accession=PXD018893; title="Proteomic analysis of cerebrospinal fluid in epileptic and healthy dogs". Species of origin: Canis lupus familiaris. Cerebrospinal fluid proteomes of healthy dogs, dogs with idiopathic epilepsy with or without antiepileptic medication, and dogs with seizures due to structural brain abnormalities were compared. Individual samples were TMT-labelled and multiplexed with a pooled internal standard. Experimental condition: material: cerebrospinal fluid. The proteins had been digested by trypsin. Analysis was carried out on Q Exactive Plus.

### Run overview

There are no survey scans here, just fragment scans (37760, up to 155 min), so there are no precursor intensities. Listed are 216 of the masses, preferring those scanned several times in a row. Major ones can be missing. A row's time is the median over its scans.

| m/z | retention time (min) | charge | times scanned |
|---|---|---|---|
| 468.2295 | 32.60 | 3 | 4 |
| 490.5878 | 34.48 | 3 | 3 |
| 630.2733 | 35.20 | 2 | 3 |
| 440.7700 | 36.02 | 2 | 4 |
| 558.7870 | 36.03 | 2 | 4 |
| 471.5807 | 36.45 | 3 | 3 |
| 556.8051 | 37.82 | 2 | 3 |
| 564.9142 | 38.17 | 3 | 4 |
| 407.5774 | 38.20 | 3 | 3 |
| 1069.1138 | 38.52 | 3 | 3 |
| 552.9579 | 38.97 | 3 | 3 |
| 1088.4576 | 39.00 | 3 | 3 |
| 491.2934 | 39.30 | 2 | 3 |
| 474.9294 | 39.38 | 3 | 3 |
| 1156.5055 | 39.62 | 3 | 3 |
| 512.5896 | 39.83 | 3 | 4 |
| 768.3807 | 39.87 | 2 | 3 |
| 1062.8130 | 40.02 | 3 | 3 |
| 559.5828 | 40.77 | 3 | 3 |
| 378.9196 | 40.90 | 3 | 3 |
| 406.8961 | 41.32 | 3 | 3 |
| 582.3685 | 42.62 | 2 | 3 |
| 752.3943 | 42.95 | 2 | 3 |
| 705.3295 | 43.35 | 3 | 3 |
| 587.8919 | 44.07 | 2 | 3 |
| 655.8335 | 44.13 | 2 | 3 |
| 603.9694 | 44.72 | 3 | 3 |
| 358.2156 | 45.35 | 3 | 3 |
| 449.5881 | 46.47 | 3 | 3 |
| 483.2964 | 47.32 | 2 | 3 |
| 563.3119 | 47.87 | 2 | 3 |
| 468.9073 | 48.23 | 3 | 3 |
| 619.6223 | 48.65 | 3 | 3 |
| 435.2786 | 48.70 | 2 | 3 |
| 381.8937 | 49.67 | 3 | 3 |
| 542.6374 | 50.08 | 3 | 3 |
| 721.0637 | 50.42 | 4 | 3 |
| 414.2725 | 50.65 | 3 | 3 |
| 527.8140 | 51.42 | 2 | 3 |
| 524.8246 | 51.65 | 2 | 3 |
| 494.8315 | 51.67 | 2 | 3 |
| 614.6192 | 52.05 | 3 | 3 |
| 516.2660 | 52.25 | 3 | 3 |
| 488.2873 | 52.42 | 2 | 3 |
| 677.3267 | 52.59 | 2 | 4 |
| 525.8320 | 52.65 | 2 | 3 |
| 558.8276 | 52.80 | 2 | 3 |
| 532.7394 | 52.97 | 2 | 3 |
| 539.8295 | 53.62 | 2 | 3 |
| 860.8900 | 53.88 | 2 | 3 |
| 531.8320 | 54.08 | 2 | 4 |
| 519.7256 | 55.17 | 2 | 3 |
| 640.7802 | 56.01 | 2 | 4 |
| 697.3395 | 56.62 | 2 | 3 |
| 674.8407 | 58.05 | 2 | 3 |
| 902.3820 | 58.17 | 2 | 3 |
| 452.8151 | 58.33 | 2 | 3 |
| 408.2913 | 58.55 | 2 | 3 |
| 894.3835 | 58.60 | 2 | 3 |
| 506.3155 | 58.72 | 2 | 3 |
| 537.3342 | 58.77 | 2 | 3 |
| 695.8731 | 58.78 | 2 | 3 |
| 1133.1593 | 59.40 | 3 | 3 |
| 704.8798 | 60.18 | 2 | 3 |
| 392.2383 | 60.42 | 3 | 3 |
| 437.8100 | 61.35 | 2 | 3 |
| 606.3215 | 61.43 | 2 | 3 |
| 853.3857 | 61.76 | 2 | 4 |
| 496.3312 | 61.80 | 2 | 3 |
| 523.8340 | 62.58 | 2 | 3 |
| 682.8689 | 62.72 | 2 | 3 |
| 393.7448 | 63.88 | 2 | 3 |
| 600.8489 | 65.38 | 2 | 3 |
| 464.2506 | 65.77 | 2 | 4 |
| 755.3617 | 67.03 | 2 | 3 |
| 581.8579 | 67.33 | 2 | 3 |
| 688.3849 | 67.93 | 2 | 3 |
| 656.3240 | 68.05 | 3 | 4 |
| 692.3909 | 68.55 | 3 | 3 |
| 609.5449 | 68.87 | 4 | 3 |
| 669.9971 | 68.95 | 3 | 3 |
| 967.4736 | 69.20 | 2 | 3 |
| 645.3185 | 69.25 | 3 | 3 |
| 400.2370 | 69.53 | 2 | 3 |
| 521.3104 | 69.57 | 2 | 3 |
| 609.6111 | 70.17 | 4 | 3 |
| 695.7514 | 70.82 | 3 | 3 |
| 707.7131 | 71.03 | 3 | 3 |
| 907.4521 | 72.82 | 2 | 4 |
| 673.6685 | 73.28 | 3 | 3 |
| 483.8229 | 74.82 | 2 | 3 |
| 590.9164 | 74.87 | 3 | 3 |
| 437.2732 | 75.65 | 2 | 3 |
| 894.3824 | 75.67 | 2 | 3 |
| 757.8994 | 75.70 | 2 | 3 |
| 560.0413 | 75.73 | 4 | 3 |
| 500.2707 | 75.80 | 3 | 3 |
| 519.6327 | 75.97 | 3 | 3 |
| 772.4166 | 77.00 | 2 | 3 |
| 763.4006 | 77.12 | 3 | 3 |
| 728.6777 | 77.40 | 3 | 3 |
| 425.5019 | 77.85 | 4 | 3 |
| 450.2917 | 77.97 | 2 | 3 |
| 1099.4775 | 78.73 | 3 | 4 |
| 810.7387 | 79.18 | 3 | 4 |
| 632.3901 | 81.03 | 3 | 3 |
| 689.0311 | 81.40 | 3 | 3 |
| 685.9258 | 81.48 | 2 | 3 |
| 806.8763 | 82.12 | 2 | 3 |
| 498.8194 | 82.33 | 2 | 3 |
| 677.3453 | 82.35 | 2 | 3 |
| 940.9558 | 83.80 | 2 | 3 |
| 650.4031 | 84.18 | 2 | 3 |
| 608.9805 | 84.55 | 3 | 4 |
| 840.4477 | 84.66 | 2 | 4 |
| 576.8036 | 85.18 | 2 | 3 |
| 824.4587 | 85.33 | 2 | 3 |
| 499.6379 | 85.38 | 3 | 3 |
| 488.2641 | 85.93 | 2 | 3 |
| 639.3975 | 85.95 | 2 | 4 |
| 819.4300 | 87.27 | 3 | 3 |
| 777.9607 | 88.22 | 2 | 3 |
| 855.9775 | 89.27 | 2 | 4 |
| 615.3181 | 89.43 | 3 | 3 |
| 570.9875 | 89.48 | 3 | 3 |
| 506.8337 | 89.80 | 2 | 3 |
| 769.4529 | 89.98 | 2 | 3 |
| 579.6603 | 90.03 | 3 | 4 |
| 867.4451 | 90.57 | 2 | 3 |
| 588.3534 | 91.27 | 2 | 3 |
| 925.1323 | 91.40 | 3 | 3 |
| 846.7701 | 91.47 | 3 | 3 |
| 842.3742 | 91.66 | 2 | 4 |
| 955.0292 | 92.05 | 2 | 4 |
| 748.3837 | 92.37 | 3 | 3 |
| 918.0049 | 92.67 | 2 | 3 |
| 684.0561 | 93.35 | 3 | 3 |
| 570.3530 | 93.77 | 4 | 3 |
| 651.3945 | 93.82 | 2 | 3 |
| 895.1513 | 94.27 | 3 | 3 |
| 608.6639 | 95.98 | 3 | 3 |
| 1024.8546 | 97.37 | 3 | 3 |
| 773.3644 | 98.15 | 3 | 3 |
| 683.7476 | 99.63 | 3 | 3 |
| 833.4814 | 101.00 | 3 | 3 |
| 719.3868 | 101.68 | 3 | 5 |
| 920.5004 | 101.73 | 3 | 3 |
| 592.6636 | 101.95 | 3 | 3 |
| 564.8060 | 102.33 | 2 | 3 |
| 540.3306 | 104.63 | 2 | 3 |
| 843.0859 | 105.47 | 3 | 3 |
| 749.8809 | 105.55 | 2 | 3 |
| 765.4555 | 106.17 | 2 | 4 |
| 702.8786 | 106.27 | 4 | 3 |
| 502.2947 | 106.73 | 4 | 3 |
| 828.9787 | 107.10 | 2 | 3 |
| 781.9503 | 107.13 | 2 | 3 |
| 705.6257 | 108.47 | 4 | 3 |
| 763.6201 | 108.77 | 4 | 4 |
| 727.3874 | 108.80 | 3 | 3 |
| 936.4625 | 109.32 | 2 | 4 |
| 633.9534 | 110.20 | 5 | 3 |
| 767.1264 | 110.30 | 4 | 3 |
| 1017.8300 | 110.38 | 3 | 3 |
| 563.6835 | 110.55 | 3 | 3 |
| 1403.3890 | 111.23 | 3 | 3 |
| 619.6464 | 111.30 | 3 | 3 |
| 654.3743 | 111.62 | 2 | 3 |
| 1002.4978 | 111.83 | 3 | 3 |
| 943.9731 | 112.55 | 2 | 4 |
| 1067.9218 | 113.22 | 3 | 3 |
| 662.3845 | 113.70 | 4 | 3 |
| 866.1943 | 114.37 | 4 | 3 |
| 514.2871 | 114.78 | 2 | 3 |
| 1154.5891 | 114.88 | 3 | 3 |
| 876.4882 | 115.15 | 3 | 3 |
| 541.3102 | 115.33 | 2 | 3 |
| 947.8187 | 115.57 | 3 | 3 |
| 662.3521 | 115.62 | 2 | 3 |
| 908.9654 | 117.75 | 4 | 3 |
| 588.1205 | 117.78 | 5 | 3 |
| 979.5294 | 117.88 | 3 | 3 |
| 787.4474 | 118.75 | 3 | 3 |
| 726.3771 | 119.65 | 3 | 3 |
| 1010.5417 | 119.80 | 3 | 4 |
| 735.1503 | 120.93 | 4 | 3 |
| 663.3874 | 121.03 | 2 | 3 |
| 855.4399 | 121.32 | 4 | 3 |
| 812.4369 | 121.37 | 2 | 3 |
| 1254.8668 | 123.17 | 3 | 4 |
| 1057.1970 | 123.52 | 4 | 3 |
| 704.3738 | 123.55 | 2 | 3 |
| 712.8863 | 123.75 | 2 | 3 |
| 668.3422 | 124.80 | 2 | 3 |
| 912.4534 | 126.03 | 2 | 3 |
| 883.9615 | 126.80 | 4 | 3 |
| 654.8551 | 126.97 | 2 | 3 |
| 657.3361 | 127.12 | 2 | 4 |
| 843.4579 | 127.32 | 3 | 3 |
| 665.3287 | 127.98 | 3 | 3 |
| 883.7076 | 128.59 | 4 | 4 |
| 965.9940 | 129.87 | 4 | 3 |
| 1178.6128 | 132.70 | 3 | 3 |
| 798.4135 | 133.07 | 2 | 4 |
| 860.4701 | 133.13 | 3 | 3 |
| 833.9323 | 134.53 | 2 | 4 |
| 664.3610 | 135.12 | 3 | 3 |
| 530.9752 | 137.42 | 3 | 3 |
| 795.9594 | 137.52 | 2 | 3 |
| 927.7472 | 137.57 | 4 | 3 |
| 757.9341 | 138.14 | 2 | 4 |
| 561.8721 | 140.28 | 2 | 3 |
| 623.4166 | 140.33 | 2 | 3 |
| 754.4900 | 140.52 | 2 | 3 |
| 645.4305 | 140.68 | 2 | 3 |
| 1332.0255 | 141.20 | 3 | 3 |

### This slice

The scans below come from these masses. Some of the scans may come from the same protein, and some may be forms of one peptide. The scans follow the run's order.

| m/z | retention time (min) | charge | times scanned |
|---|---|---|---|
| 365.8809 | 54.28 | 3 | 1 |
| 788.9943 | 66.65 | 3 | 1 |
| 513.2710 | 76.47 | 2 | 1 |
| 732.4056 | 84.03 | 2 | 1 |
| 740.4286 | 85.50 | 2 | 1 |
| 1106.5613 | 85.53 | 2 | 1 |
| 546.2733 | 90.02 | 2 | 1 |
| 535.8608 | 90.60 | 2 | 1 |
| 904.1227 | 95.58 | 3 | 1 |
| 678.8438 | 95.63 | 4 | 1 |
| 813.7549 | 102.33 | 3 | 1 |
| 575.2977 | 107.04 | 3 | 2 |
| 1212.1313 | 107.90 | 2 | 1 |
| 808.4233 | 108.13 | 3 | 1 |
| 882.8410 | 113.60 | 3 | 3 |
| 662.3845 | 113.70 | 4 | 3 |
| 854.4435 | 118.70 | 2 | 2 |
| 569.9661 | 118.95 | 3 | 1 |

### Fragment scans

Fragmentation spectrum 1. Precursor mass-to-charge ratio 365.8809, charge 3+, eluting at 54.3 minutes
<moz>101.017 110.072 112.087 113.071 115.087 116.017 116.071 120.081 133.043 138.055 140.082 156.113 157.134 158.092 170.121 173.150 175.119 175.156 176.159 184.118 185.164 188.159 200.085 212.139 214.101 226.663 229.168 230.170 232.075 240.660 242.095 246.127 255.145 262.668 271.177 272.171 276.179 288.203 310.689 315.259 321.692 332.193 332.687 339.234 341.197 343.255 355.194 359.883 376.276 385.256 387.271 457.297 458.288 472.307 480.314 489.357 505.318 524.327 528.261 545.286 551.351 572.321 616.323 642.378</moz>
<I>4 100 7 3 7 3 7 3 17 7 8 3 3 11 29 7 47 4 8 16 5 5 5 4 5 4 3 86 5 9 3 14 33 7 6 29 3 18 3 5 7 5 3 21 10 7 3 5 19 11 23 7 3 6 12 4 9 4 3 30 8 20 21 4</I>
What it could be: {"[+229.1629]-HLAC[+57.0215]LPR": "confident"}
What each peak is: 175.119 -> y1; 272.171 -> y2; 385.256 -> y3; 545.286 -> y4; 616.323 -> y5; 184.118 -> b1^2; 480.314 -> b2; 240.660 -> b2^2; 551.351 -> b3; 276.179 -> b3^2; 158.092 -> y1-17; 255.145 -> y2-17; 528.261 -> y4-17; 339.234 -> a1; 232.075 -> internal AC[+57.0215]; 110.072 -> immonium H; 112.087 -> immonium R-17; 133.043 -> immonium C(cam); 230.170 -> cleaved tag

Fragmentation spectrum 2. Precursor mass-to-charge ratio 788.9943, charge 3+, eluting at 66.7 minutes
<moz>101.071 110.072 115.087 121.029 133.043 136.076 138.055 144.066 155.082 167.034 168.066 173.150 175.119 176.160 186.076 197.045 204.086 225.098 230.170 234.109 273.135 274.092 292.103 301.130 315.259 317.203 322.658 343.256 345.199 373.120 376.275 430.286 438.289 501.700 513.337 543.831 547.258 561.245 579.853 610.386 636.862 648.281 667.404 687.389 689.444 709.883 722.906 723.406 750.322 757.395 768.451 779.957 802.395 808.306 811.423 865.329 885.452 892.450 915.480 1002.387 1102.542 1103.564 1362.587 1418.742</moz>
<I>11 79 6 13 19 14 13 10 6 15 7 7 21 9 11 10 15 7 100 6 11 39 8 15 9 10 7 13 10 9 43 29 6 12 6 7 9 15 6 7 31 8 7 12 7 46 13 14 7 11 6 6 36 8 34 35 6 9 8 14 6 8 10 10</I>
What it could be: {"[+229.1629]-LSPC[+57.0215]DLC[+57.0215]GDDHGC[+57.0215]SPC[+57.0215]ER picked at isotope +1": "confident"}
What each peak is: 175.119 -> y1; 561.245 -> y4; 648.281 -> y5; 808.306 -> y6; 865.329 -> y7; 1002.387 -> y8; 501.700 -> y8^2; 343.256 -> b1; 430.286 -> b2; 802.395 -> b5; 915.480 -> b6; 1362.587 -> b10; 750.322 -> b11^2; 315.259 -> a1; 373.120 -> internal PC[+57.0215]D; 110.072 -> immonium H; 133.043 -> immonium C(cam); 230.170 -> cleaved tag

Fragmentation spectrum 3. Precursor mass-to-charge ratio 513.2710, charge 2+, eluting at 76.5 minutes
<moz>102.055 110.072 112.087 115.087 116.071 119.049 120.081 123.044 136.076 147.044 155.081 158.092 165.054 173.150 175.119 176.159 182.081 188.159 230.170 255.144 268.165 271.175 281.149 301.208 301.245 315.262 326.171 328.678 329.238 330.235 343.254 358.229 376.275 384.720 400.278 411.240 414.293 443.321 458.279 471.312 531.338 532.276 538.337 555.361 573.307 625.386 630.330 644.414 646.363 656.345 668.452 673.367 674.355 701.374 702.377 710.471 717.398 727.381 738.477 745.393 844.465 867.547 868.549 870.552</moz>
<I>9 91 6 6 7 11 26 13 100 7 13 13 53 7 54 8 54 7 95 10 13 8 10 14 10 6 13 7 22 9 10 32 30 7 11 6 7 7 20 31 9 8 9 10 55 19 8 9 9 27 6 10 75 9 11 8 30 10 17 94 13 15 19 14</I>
What it could be: {"[+229.1629]-VEDTAVY": "confident"}
What each peak is: 182.081 -> y1; 281.149 -> y2; 329.238 -> b1; 458.279 -> b2; 573.307 -> b3; 674.355 -> b4; 745.393 -> b5; 844.465 -> b6; 656.345 -> b4-18; 727.381 -> b5-18; 301.245 -> a1; 646.363 -> a4; 717.398 -> a5; 102.055 -> immonium E; 136.076 -> immonium Y; 230.170 -> cleaved tag

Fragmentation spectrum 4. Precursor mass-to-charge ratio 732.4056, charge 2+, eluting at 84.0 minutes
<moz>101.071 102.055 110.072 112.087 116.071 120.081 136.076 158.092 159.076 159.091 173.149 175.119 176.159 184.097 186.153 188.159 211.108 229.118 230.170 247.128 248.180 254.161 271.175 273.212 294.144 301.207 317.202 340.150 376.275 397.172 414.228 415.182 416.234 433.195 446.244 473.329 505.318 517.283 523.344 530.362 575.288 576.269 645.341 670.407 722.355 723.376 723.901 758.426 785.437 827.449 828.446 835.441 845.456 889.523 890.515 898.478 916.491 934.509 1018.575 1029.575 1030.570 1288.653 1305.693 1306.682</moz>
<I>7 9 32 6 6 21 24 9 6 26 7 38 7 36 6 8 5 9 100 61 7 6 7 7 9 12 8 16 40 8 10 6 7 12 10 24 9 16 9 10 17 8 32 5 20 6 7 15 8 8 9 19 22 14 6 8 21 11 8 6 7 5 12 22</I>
What it could be: {"[+229.1629]-SEEFLVAGNLR": "confident"}
What each peak is: 175.119 -> y1; 889.523 -> y8; 1018.575 -> y9; 317.202 -> b1; 446.244 -> b2; 575.288 -> b3; 722.355 -> b4; 835.441 -> b5; 934.509 -> b6; 158.092 -> y1-17; 271.175 -> y2-17; 916.491 -> b6-18; 723.901 -> parent-17^2; 102.055 -> immonium E; 112.087 -> immonium R-17; 120.081 -> immonium F; 230.170 -> cleaved tag

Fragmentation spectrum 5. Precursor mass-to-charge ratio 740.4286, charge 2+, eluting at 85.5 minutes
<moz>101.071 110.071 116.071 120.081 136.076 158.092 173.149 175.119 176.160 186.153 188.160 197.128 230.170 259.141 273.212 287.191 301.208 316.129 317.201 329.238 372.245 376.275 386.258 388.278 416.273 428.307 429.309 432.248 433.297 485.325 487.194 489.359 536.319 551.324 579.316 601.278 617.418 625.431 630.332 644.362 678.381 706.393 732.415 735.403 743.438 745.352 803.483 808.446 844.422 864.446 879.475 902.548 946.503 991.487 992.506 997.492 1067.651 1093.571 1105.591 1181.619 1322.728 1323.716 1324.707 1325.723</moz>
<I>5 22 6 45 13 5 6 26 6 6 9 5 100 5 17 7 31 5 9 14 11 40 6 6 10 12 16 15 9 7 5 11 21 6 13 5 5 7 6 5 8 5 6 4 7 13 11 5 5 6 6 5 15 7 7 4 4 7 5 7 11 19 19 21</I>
What it could be: {"[+229.1629]-GVEDDVFIK[+229.1629]": "confident"}
What each peak is: 376.275 -> y1; 489.359 -> y2; 287.191 -> b1; 386.258 -> b2; 630.332 -> b4; 745.352 -> b5; 844.422 -> b6; 991.487 -> b7; 120.081 -> immonium F; 230.170 -> cleaved tag
Likely co-fragmented peptide: [+229.1629]-AALSTASDFITR [z=2] - 175.119 -> y1; 372.245 -> b2; 485.325 -> b3; 536.319 -> y4; 946.503 -> b8; 997.492 -> y9; 1093.571 -> b9; 1181.619 -> y11

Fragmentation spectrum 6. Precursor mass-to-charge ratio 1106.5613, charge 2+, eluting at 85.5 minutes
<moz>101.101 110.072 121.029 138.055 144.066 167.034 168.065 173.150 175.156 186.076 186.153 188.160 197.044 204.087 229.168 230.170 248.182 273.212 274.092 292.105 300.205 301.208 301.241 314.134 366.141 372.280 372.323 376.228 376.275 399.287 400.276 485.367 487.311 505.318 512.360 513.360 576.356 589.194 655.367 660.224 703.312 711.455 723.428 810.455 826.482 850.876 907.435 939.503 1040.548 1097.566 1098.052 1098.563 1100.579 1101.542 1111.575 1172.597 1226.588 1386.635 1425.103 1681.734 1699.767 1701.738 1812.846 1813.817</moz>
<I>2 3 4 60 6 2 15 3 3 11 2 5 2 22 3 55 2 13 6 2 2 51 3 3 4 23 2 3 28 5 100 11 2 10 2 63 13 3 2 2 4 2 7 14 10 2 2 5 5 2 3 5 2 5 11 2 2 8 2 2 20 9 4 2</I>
What it could be: {"[+229.1629]-AVIPTDC[+57.0215]DATESFAEK[+229.1629]": "confident"}
What each peak is: 376.275 -> y1; 505.318 -> y2; 576.356 -> y3; 723.428 -> y4; 810.455 -> y5; 939.503 -> y6; 1040.548 -> y7; 1111.575 -> y8; 1386.635 -> y10; 1699.767 -> y13; 1812.846 -> y14; 301.208 -> b1; 400.276 -> b2; 513.360 -> b3; 711.455 -> b5; 826.482 -> b6; 1101.542 -> b8; 1172.597 -> b9; 487.311 -> y2-18; 1681.734 -> y13-18; 273.212 -> a1; 372.280 -> a2; 485.367 -> a3; 1097.566 -> parent-18^2; 1098.052 -> parent-17^2; 314.134 -> internal PTD; 589.194 -> internal PTDC[+57.0215]D; 230.170 -> cleaved tag; 1098.563 -> parent-17^2 13C

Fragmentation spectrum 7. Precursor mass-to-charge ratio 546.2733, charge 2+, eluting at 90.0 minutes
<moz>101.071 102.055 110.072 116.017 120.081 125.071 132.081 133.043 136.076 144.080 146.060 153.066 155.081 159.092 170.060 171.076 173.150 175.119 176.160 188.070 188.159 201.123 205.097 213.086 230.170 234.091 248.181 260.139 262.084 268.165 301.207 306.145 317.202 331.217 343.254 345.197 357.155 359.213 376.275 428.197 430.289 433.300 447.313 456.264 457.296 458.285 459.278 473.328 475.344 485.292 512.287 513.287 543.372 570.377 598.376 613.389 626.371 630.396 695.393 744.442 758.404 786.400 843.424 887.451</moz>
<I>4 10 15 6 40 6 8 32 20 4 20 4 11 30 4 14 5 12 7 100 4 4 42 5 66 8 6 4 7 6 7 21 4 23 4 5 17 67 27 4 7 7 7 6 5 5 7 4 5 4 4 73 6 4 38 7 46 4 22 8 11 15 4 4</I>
What it could be: {"[+229.1629]-EPGIC[+57.0215]TW": "confident"}
What each peak is: 205.097 -> y1; 306.145 -> y2; 359.213 -> b1; 456.264 -> b2; 513.287 -> b3; 626.371 -> b4; 786.400 -> b5; 887.451 -> b6; 331.217 -> a1; 485.292 -> a3; 598.376 -> a4; 758.404 -> a5; 268.165 -> internal PGI; 428.197 -> internal PGIC[+57.0215]; 102.055 -> immonium E; 133.043 -> immonium C(cam); 159.092 -> immonium W; 230.170 -> cleaved tag

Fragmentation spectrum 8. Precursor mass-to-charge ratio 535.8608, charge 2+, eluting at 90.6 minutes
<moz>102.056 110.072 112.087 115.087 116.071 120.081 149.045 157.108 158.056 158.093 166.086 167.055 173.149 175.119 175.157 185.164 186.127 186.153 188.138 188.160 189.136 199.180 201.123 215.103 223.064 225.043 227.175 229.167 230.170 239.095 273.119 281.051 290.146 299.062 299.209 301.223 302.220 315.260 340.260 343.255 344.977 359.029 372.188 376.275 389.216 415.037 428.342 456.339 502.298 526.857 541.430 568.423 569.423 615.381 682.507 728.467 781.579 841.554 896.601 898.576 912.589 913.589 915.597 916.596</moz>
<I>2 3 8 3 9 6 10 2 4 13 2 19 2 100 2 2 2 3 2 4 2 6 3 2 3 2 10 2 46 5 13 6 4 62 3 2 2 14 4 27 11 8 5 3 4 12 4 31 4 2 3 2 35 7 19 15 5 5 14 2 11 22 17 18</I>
What it could be: {"[+229.1629]-LIIIVDR": "confident"}
What each peak is: 175.119 -> y1; 290.146 -> y2; 389.216 -> y3; 502.298 -> y4; 615.381 -> y5; 728.467 -> y6; 343.255 -> b1; 456.339 -> b2; 569.423 -> b3; 682.507 -> b4; 781.579 -> b5; 896.601 -> b6; 157.108 -> y1-18; 158.093 -> y1-17; 273.119 -> y2-17; 372.188 -> y3-17; 315.260 -> a1; 428.342 -> a2; 541.430 -> a3; 526.857 -> parent-18^2; 199.180 -> internal II-28; 215.103 -> internal VD; 227.175 -> internal II; 340.260 -> internal III; 112.087 -> immonium R-17; 230.170 -> cleaved tag

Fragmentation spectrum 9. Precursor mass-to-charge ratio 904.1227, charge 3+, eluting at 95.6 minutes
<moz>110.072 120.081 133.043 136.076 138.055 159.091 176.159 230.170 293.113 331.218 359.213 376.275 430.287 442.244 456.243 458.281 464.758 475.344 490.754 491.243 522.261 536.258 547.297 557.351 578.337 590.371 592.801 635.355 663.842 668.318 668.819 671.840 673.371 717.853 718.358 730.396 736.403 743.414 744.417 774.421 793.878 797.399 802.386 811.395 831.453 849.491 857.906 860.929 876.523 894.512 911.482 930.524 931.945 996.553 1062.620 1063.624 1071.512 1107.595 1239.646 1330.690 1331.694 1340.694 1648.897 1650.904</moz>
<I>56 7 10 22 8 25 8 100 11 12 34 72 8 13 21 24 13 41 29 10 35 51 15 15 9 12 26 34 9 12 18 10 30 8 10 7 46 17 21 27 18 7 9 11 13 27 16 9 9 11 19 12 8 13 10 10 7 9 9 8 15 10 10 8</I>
What it could be: {"[+229.1629]-LQSDTHC[+57.0215]LWTDQFLTGSDK[+229.1629]": "confident"}
What each peak is: 376.275 -> y1; 578.337 -> y3; 635.355 -> y4; 736.403 -> y5; 849.491 -> y6; 996.553 -> y7; 1239.646 -> y9; 1340.694 -> y10; 673.371 -> b4; 774.421 -> b5; 911.482 -> b6; 456.243 -> b6^2; 1071.512 -> b7; 536.258 -> b7^2; 592.801 -> b8^2; 793.878 -> b11^2; 857.906 -> b12^2; 1107.595 -> y8-17; 110.072 -> immonium H; 120.081 -> immonium F; 133.043 -> immonium C(cam); 159.091 -> immonium W; 230.170 -> cleaved tag

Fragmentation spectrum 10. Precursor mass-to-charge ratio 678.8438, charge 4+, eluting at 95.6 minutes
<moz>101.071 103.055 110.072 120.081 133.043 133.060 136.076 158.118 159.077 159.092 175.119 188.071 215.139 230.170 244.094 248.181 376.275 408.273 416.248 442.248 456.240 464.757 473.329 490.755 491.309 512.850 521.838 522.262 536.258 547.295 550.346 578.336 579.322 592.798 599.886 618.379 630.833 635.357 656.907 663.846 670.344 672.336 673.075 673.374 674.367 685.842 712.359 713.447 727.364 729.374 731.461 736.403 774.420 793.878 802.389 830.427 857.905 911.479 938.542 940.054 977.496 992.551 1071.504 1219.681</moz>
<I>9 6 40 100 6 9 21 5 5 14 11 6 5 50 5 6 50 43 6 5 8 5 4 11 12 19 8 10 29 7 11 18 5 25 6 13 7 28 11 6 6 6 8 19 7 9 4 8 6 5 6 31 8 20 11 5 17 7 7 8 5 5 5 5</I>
What it could be: {"[+229.1629]-LQSDTHC[+57.0215]LWTDQFLTGSDK[+229.1629] picked at isotope +2": "confident"}
What each peak is: 376.275 -> y1; 491.309 -> y2; 578.336 -> y3; 635.357 -> y4; 736.403 -> y5; 673.374 -> b4; 774.420 -> b5; 911.479 -> b6; 456.240 -> b6^2; 1071.504 -> b7; 536.258 -> b7^2; 592.798 -> b8^2; 685.842 -> b9^2; 793.878 -> b11^2; 857.905 -> b12^2; 416.248 -> y6-18^2; 727.364 -> b10-18^2; 159.077 -> internal TG; 215.139 -> internal LT; 244.094 -> internal DQ; 101.071 -> immonium Q; 110.072 -> immonium H; 120.081 -> immonium F; 133.043 -> immonium C(cam); 159.092 -> immonium W; 230.170 -> cleaved tag

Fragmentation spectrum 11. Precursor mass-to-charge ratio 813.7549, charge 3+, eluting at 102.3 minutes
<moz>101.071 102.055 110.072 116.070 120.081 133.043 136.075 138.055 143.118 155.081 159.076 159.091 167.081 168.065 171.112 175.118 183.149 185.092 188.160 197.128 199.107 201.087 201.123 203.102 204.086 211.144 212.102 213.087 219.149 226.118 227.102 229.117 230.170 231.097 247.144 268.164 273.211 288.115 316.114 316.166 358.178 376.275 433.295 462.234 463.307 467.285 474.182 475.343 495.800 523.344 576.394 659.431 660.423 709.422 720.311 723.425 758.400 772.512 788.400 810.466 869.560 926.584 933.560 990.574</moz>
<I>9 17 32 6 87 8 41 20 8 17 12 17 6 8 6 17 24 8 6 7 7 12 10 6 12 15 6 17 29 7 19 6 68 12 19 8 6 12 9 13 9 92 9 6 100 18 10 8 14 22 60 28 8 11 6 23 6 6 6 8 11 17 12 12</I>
What it could be: {"VFSAEADLSGITEEGPLM[+15.9949]LSK[+229.1629]": "probable"}
What each peak is: 376.275 -> y1; 463.307 -> y2; 576.394 -> y3; 723.425 -> y4; 933.560 -> y6; 467.285 -> y6^2; 990.574 -> y7; 495.800 -> y7^2; 247.144 -> b2; 720.311 -> b7; 659.431 -> y4-64; 772.512 -> y5-64; 869.560 -> y6-64; 926.584 -> y7-64; 316.166 -> b3-18; 219.149 -> a2; 143.118 -> internal GI-28; 155.081 -> internal GP; 159.076 -> internal SA; 171.112 -> internal GI; 183.149 -> internal PL-28; 201.087 -> internal AE; 201.123 -> internal LS; 203.102 -> internal TE-28; 211.144 -> internal PL; 213.087 -> internal TE-18; 229.117 -> internal DL; 231.097 -> internal TE; 268.164 -> internal GPL; 316.114 -> internal EAD; 358.178 -> internal PLM[+15.9949]; 102.055 -> immonium E; 120.081 -> immonium F; 230.170 -> cleaved tag

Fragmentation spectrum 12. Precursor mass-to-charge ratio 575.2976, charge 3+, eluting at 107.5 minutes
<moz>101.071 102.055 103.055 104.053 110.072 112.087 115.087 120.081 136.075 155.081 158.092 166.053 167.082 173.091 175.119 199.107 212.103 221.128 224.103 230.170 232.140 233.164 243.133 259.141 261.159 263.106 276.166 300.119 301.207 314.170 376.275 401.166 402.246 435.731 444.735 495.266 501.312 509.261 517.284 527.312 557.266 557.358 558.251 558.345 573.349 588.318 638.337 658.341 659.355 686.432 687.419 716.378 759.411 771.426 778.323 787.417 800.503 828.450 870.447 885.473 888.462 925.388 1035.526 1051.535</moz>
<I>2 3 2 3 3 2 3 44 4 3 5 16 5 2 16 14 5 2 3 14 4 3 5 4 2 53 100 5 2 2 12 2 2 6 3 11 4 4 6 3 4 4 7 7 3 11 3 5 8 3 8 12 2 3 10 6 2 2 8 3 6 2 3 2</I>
What it could be: {"[+229.1629]-GTEAAGATFLEAIPM[+15.9949]": "probable"}
What each peak is: 166.053 -> y1; 263.106 -> y2; 517.284 -> b3; 588.318 -> b4; 659.355 -> b5; 716.378 -> b6; 787.417 -> b7; 888.462 -> b8; 1035.526 -> b9; 199.107 -> y2-64; 870.447 -> b8-18; 314.170 -> internal LEA; 102.055 -> immonium E; 104.053 -> immonium M; 120.081 -> immonium F; 230.170 -> cleaved tag

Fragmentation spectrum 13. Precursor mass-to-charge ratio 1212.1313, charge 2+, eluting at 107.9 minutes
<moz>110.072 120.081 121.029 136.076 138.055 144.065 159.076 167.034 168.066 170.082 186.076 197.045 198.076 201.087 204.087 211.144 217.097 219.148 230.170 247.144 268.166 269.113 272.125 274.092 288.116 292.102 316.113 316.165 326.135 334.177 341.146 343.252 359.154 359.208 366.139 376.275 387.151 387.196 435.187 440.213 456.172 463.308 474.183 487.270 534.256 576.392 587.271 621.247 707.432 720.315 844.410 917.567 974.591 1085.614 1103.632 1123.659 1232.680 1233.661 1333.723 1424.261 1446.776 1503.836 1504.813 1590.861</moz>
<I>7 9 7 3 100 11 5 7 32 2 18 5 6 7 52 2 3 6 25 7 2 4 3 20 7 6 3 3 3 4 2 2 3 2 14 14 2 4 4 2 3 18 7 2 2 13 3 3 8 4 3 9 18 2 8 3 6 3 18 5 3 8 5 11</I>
Against scan 11, the neutral mass is about 15.99 Da lighter. Shared peaks include that scan's b2, b7, y1, y2 and y3. Moved by the same mass: that scan's y4 to 707.432, y6 to 917.567, y7 to 974.591.
What it could be: {"VFSAEADLSGITEEGPLMLSK[+229.1629]": "confident"}
What each peak is: 376.275 -> y1; 463.308 -> y2; 576.392 -> y3; 707.432 -> y4; 917.567 -> y6; 974.591 -> y7; 1103.632 -> y8; 1232.680 -> y9; 1333.723 -> y10; 1503.836 -> y12; 1590.861 -> y13; 247.144 -> b2; 334.177 -> b3; 534.256 -> b5; 720.315 -> b7; 1085.614 -> y8-18; 316.165 -> b3-18; 219.148 -> a2; 268.166 -> internal GPL; 272.125 -> internal AEA; 316.113 -> internal EAD; 359.154 -> internal SAEA; 387.151 -> internal AEAD; 435.187 -> internal FSAE; 120.081 -> immonium F; 230.170 -> cleaved tag

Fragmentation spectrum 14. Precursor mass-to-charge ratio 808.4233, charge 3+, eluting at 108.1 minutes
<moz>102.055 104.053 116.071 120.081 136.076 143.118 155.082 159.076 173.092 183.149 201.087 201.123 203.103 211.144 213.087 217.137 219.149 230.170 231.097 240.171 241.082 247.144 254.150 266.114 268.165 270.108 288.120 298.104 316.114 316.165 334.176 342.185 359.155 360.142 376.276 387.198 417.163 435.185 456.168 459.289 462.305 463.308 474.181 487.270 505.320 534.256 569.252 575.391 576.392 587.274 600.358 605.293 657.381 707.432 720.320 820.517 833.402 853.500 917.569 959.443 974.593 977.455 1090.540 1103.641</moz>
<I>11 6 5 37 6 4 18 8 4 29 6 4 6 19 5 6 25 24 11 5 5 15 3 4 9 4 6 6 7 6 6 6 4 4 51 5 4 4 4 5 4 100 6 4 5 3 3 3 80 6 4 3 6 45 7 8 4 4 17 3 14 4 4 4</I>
The same neutral mass as scan 13, at another charge and at about the same time. Recurring here: scan 13's b7, y1, y2, y3, y4, y6, y7 and y8.
What it could be: {"VFSAEADLSGITEEGPLMLSK[+229.1629]": "confident"}
What each peak is: 376.276 -> y1; 463.308 -> y2; 576.392 -> y3; 707.432 -> y4; 820.517 -> y5; 917.569 -> y6; 459.289 -> y6^2; 974.593 -> y7; 1103.641 -> y8; 247.144 -> b2; 334.176 -> b3; 534.256 -> b5; 605.293 -> b6; 720.320 -> b7; 833.402 -> b8; 977.455 -> b10; 1090.540 -> b11; 316.165 -> b3-18; 959.443 -> b10-18; 219.149 -> a2; 155.082 -> internal GP; 159.076 -> internal SA; 173.092 -> internal AE-28; 183.149 -> internal PL-28; 201.087 -> internal AE; 201.123 -> internal LS; 203.103 -> internal TE-28; 211.144 -> internal PL; 213.087 -> internal TE-18; 231.097 -> internal TE; 268.165 -> internal GPL; 270.108 -> internal SAE-18; 288.120 -> internal SAE; 298.104 -> internal EAD-18; 316.114 -> internal EAD; 342.185 -> internal PLM; 359.155 -> internal SAEA; 360.142 -> internal TEE; 417.163 -> internal TEEG; 435.185 -> internal FSAE; 102.055 -> immonium E; 104.053 -> immonium M; 120.081 -> immonium F; 230.170 -> cleaved tag

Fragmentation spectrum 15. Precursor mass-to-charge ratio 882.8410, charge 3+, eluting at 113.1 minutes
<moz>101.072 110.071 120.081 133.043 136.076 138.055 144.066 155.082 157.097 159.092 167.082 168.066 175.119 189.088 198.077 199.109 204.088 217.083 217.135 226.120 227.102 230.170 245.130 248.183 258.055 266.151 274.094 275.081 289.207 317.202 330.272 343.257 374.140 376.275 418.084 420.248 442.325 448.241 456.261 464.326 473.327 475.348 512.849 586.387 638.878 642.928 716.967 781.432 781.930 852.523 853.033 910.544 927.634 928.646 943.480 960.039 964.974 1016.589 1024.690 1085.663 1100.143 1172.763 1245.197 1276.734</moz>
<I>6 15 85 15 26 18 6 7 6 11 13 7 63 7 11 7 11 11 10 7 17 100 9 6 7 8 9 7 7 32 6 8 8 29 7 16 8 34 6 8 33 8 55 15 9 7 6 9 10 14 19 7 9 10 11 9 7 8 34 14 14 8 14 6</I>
What it could be: {"[+229.1629]-SMPPSVDFNK[+229.1629]PFLIIIVDR": "likely"}
What each peak is: 175.119 -> y1; 1085.663 -> y9; 852.523 -> y12^2; 1100.143 -> y17^2; 317.202 -> b1; 448.241 -> b2; 943.480 -> b7; 781.432 -> b10^2; 960.039 -> b13^2; 1016.589 -> b14^2; 289.207 -> a1; 420.248 -> a2; 120.081 -> immonium F; 230.170 -> cleaved tag; 781.930 -> b10^2 13C

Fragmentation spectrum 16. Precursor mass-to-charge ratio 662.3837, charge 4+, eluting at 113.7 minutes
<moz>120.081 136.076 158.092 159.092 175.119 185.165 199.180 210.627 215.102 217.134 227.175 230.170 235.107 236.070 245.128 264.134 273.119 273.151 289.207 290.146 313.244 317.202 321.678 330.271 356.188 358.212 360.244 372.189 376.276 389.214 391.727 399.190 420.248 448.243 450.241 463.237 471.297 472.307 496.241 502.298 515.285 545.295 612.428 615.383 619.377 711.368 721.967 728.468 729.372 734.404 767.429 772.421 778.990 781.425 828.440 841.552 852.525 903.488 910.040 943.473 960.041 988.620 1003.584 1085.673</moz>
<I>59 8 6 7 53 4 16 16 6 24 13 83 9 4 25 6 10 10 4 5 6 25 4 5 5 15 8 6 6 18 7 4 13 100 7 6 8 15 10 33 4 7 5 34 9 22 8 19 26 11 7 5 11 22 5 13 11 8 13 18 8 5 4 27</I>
Compared with scan 8, the neutral mass is about 1575.80 Da heavier. Recurring here: scan 8's y1, y2, y3, y4, y5 and y6.
What it could be: {"[+229.1629]-SMPPSVDFNK[+229.1629]PFLIIIVDR": "confident"}
What each peak is: 175.119 -> y1; 290.146 -> y2; 389.214 -> y3; 502.298 -> y4; 615.383 -> y5; 728.468 -> y6; 841.552 -> y7; 988.620 -> y8; 1085.673 -> y9; 721.967 -> y10^2; 778.990 -> y11^2; 852.525 -> y12^2; 910.040 -> y13^2; 317.202 -> b1; 448.243 -> b2; 545.295 -> b3; 943.473 -> b7; 781.425 -> b10^2; 903.488 -> b12^2; 158.092 -> y1-17; 273.119 -> y2-17; 372.189 -> y3-17; 711.368 -> b5-18; 772.421 -> b10-18^2; 289.207 -> a1; 420.248 -> a2; 199.180 -> internal LI-28; 215.102 -> internal VD; 217.134 -> internal PF-28; 227.175 -> internal LI; 245.128 -> internal PF; 358.212 -> internal PFL; 399.190 -> internal PSVD; 471.297 -> internal PFLI; 472.307 -> internal NK[+229.1629]; 496.241 -> internal PPSVD; 619.377 -> internal FNK[+229.1629]; 734.404 -> internal DFNK[+229.1629]; 120.081 -> immonium F; 230.170 -> cleaved tag

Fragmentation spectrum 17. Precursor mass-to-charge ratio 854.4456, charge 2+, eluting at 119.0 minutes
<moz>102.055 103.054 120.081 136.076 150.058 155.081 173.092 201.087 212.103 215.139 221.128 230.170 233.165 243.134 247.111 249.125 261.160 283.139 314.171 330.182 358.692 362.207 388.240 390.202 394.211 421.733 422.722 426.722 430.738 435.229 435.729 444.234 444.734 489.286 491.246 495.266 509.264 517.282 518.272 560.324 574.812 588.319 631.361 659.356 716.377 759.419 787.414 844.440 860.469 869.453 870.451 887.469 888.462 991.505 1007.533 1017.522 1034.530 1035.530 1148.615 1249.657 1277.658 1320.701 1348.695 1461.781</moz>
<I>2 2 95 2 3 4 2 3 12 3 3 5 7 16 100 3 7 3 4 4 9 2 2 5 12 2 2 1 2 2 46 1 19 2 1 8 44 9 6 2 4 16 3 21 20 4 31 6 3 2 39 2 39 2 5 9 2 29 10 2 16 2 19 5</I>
Relative to scan 12, this peptide measures about 15.99 Da lighter. Recurring here: that scan's b3, b4, b5, b6, b7, b8 and b9. Shifted by that mass: scan 12's y1 to 150.058, y2 to 247.111.
What it could be: {"[+229.1629]-GTEAAGATFLEAIPM": "confident"}
What each peak is: 150.058 -> y1; 247.111 -> y2; 388.240 -> b2; 517.282 -> b3; 588.319 -> b4; 659.356 -> b5; 716.377 -> b6; 787.414 -> b7; 888.462 -> b8; 1035.530 -> b9; 1148.615 -> b10; 1277.658 -> b11; 1348.695 -> b12; 1461.781 -> b13; 870.451 -> b8-18; 1017.522 -> b9-18; 489.286 -> a3; 560.324 -> a4; 631.361 -> a5; 759.419 -> a7; 860.469 -> a8; 1007.533 -> a9; 1249.657 -> a11; 1320.701 -> a12; 155.081 -> internal AT-18; 173.092 -> internal AT; 201.087 -> internal EA; 215.139 -> internal LE-28; 221.128 -> internal TF-28; 233.165 -> internal FL-28; 243.134 -> internal LE; 249.125 -> internal TF; 261.160 -> internal FL; 314.171 -> internal LEA; 362.207 -> internal TFL; 390.202 -> internal FLE; 102.055 -> immonium E; 120.081 -> immonium F; 230.170 -> cleaved tag

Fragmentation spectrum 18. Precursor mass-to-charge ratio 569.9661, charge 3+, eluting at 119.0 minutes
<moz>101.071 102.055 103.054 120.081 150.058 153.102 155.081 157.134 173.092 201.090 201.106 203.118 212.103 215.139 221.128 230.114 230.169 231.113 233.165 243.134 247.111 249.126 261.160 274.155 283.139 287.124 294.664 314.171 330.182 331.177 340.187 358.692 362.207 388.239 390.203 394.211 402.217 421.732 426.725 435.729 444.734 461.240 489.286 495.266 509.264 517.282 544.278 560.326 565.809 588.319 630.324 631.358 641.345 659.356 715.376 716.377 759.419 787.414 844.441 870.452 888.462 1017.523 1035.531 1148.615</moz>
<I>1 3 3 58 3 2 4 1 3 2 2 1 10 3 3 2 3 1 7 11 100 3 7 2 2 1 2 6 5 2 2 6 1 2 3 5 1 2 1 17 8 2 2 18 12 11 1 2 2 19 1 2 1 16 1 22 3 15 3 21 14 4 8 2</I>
The same neutral mass as scan 17, at another charge and at about the same time. Recurring here: scan 17's b5, b6, b7, b8, b9, b10, y1 and y2.
What it could be: {"[+229.1629]-GTEAAGATFLEAIPM": "confident"}
What each peak is: 150.058 -> y1; 247.111 -> y2; 388.239 -> b2; 517.282 -> b3; 588.319 -> b4; 659.356 -> b5; 716.377 -> b6; 787.414 -> b7; 888.462 -> b8; 1035.531 -> b9; 1148.615 -> b10; 641.345 -> b5-18; 870.452 -> b8-18; 1017.523 -> b9-18; 489.286 -> a3; 560.326 -> a4; 631.358 -> a5; 759.419 -> a7; 155.081 -> internal AT-18; 173.092 -> internal AT; 212.103 -> internal GAT-18; 215.139 -> internal LE-28; 230.114 -> internal GAT; 233.165 -> internal FL-28; 243.134 -> internal LE; 261.160 -> internal FL; 314.171 -> internal LEA; 362.207 -> internal TFL; 390.203 -> internal FLE; 461.240 -> internal FLEA; 102.055 -> immonium E; 120.081 -> immonium F; 230.169 -> cleaved tag

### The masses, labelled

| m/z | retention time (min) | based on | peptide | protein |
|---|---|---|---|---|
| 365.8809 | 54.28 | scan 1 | [+229.1629]-HLAC[+57.0215]LPR | TIMP1 |
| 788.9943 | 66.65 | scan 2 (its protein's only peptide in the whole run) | [+229.1629]-LSPC[+57.0215]DLC[+57.0215]GDDHGC[+57.0215]SPC[+57.0215]ER picked at isotope +1 | CD109 (rests on one peptide) |
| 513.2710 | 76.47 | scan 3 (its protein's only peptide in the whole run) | [+229.1629]-VEDTAVY | Ig heavy chain V region MOO (P01785) (rests on one peptide) |
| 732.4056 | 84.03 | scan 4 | [+229.1629]-SEEFLVAGNLR | TIMP1 |
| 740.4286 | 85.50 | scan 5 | [+229.1629]-GVEDDVFIK[+229.1629] | P-type domain-containing protein (A0A8C0QKH2) |
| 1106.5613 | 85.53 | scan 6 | [+229.1629]-AVIPTDC[+57.0215]DATESFAEK[+229.1629] | HRG |
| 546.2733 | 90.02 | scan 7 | [+229.1629]-EPGIC[+57.0215]TW | TIMP1 |
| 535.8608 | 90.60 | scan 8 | [+229.1629]-LIIIVDR | SERPINA1 |
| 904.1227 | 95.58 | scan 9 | [+229.1629]-LQSDTHC[+57.0215]LWTDQFLTGSDK[+229.1629] | TIMP1 |
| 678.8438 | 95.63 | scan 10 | [+229.1629]-LQSDTHC[+57.0215]LWTDQFLTGSDK[+229.1629] picked at isotope +2 | TIMP1 |
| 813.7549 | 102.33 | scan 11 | VFSAEADLSGITEEGPLM[+15.9949]LSK[+229.1629] | SERPINA1 |
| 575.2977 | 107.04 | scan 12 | [+229.1629]-GTEAAGATFLEAIPM[+15.9949] | SERPINA1 |
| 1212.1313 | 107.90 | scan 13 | VFSAEADLSGITEEGPLMLSK[+229.1629] | SERPINA1 |
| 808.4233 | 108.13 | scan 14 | VFSAEADLSGITEEGPLMLSK[+229.1629] | SERPINA1 |
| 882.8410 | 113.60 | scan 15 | [+229.1629]-SMPPSVDFNK[+229.1629]PFLIIIVDR (uncertain) | SERPINA1, if the peptide is right |
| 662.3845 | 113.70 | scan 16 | [+229.1629]-SMPPSVDFNK[+229.1629]PFLIIIVDR | SERPINA1 |
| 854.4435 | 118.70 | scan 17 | [+229.1629]-GTEAAGATFLEAIPM | SERPINA1 |
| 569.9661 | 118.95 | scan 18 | [+229.1629]-GTEAAGATFLEAIPM | SERPINA1 |

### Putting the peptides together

- Scans 1, 4, 7, 9 and 10: 4 peptides of Metalloproteinase inhibitor 1 (TIMP1, A0A8C0N3C9). These scans cover residues 153-163, 212-230 and 236-249 of its 257 residues.
- Scans 8, 11, 12, 13, 14, 16, 17 and 18: 4 peptides of Serpin family A member 1 (SERPINA1, A0A8P0SPL0). These scans cover residues 336-356 and 369-402 of its 419 residues. Scan 15 may belong here too.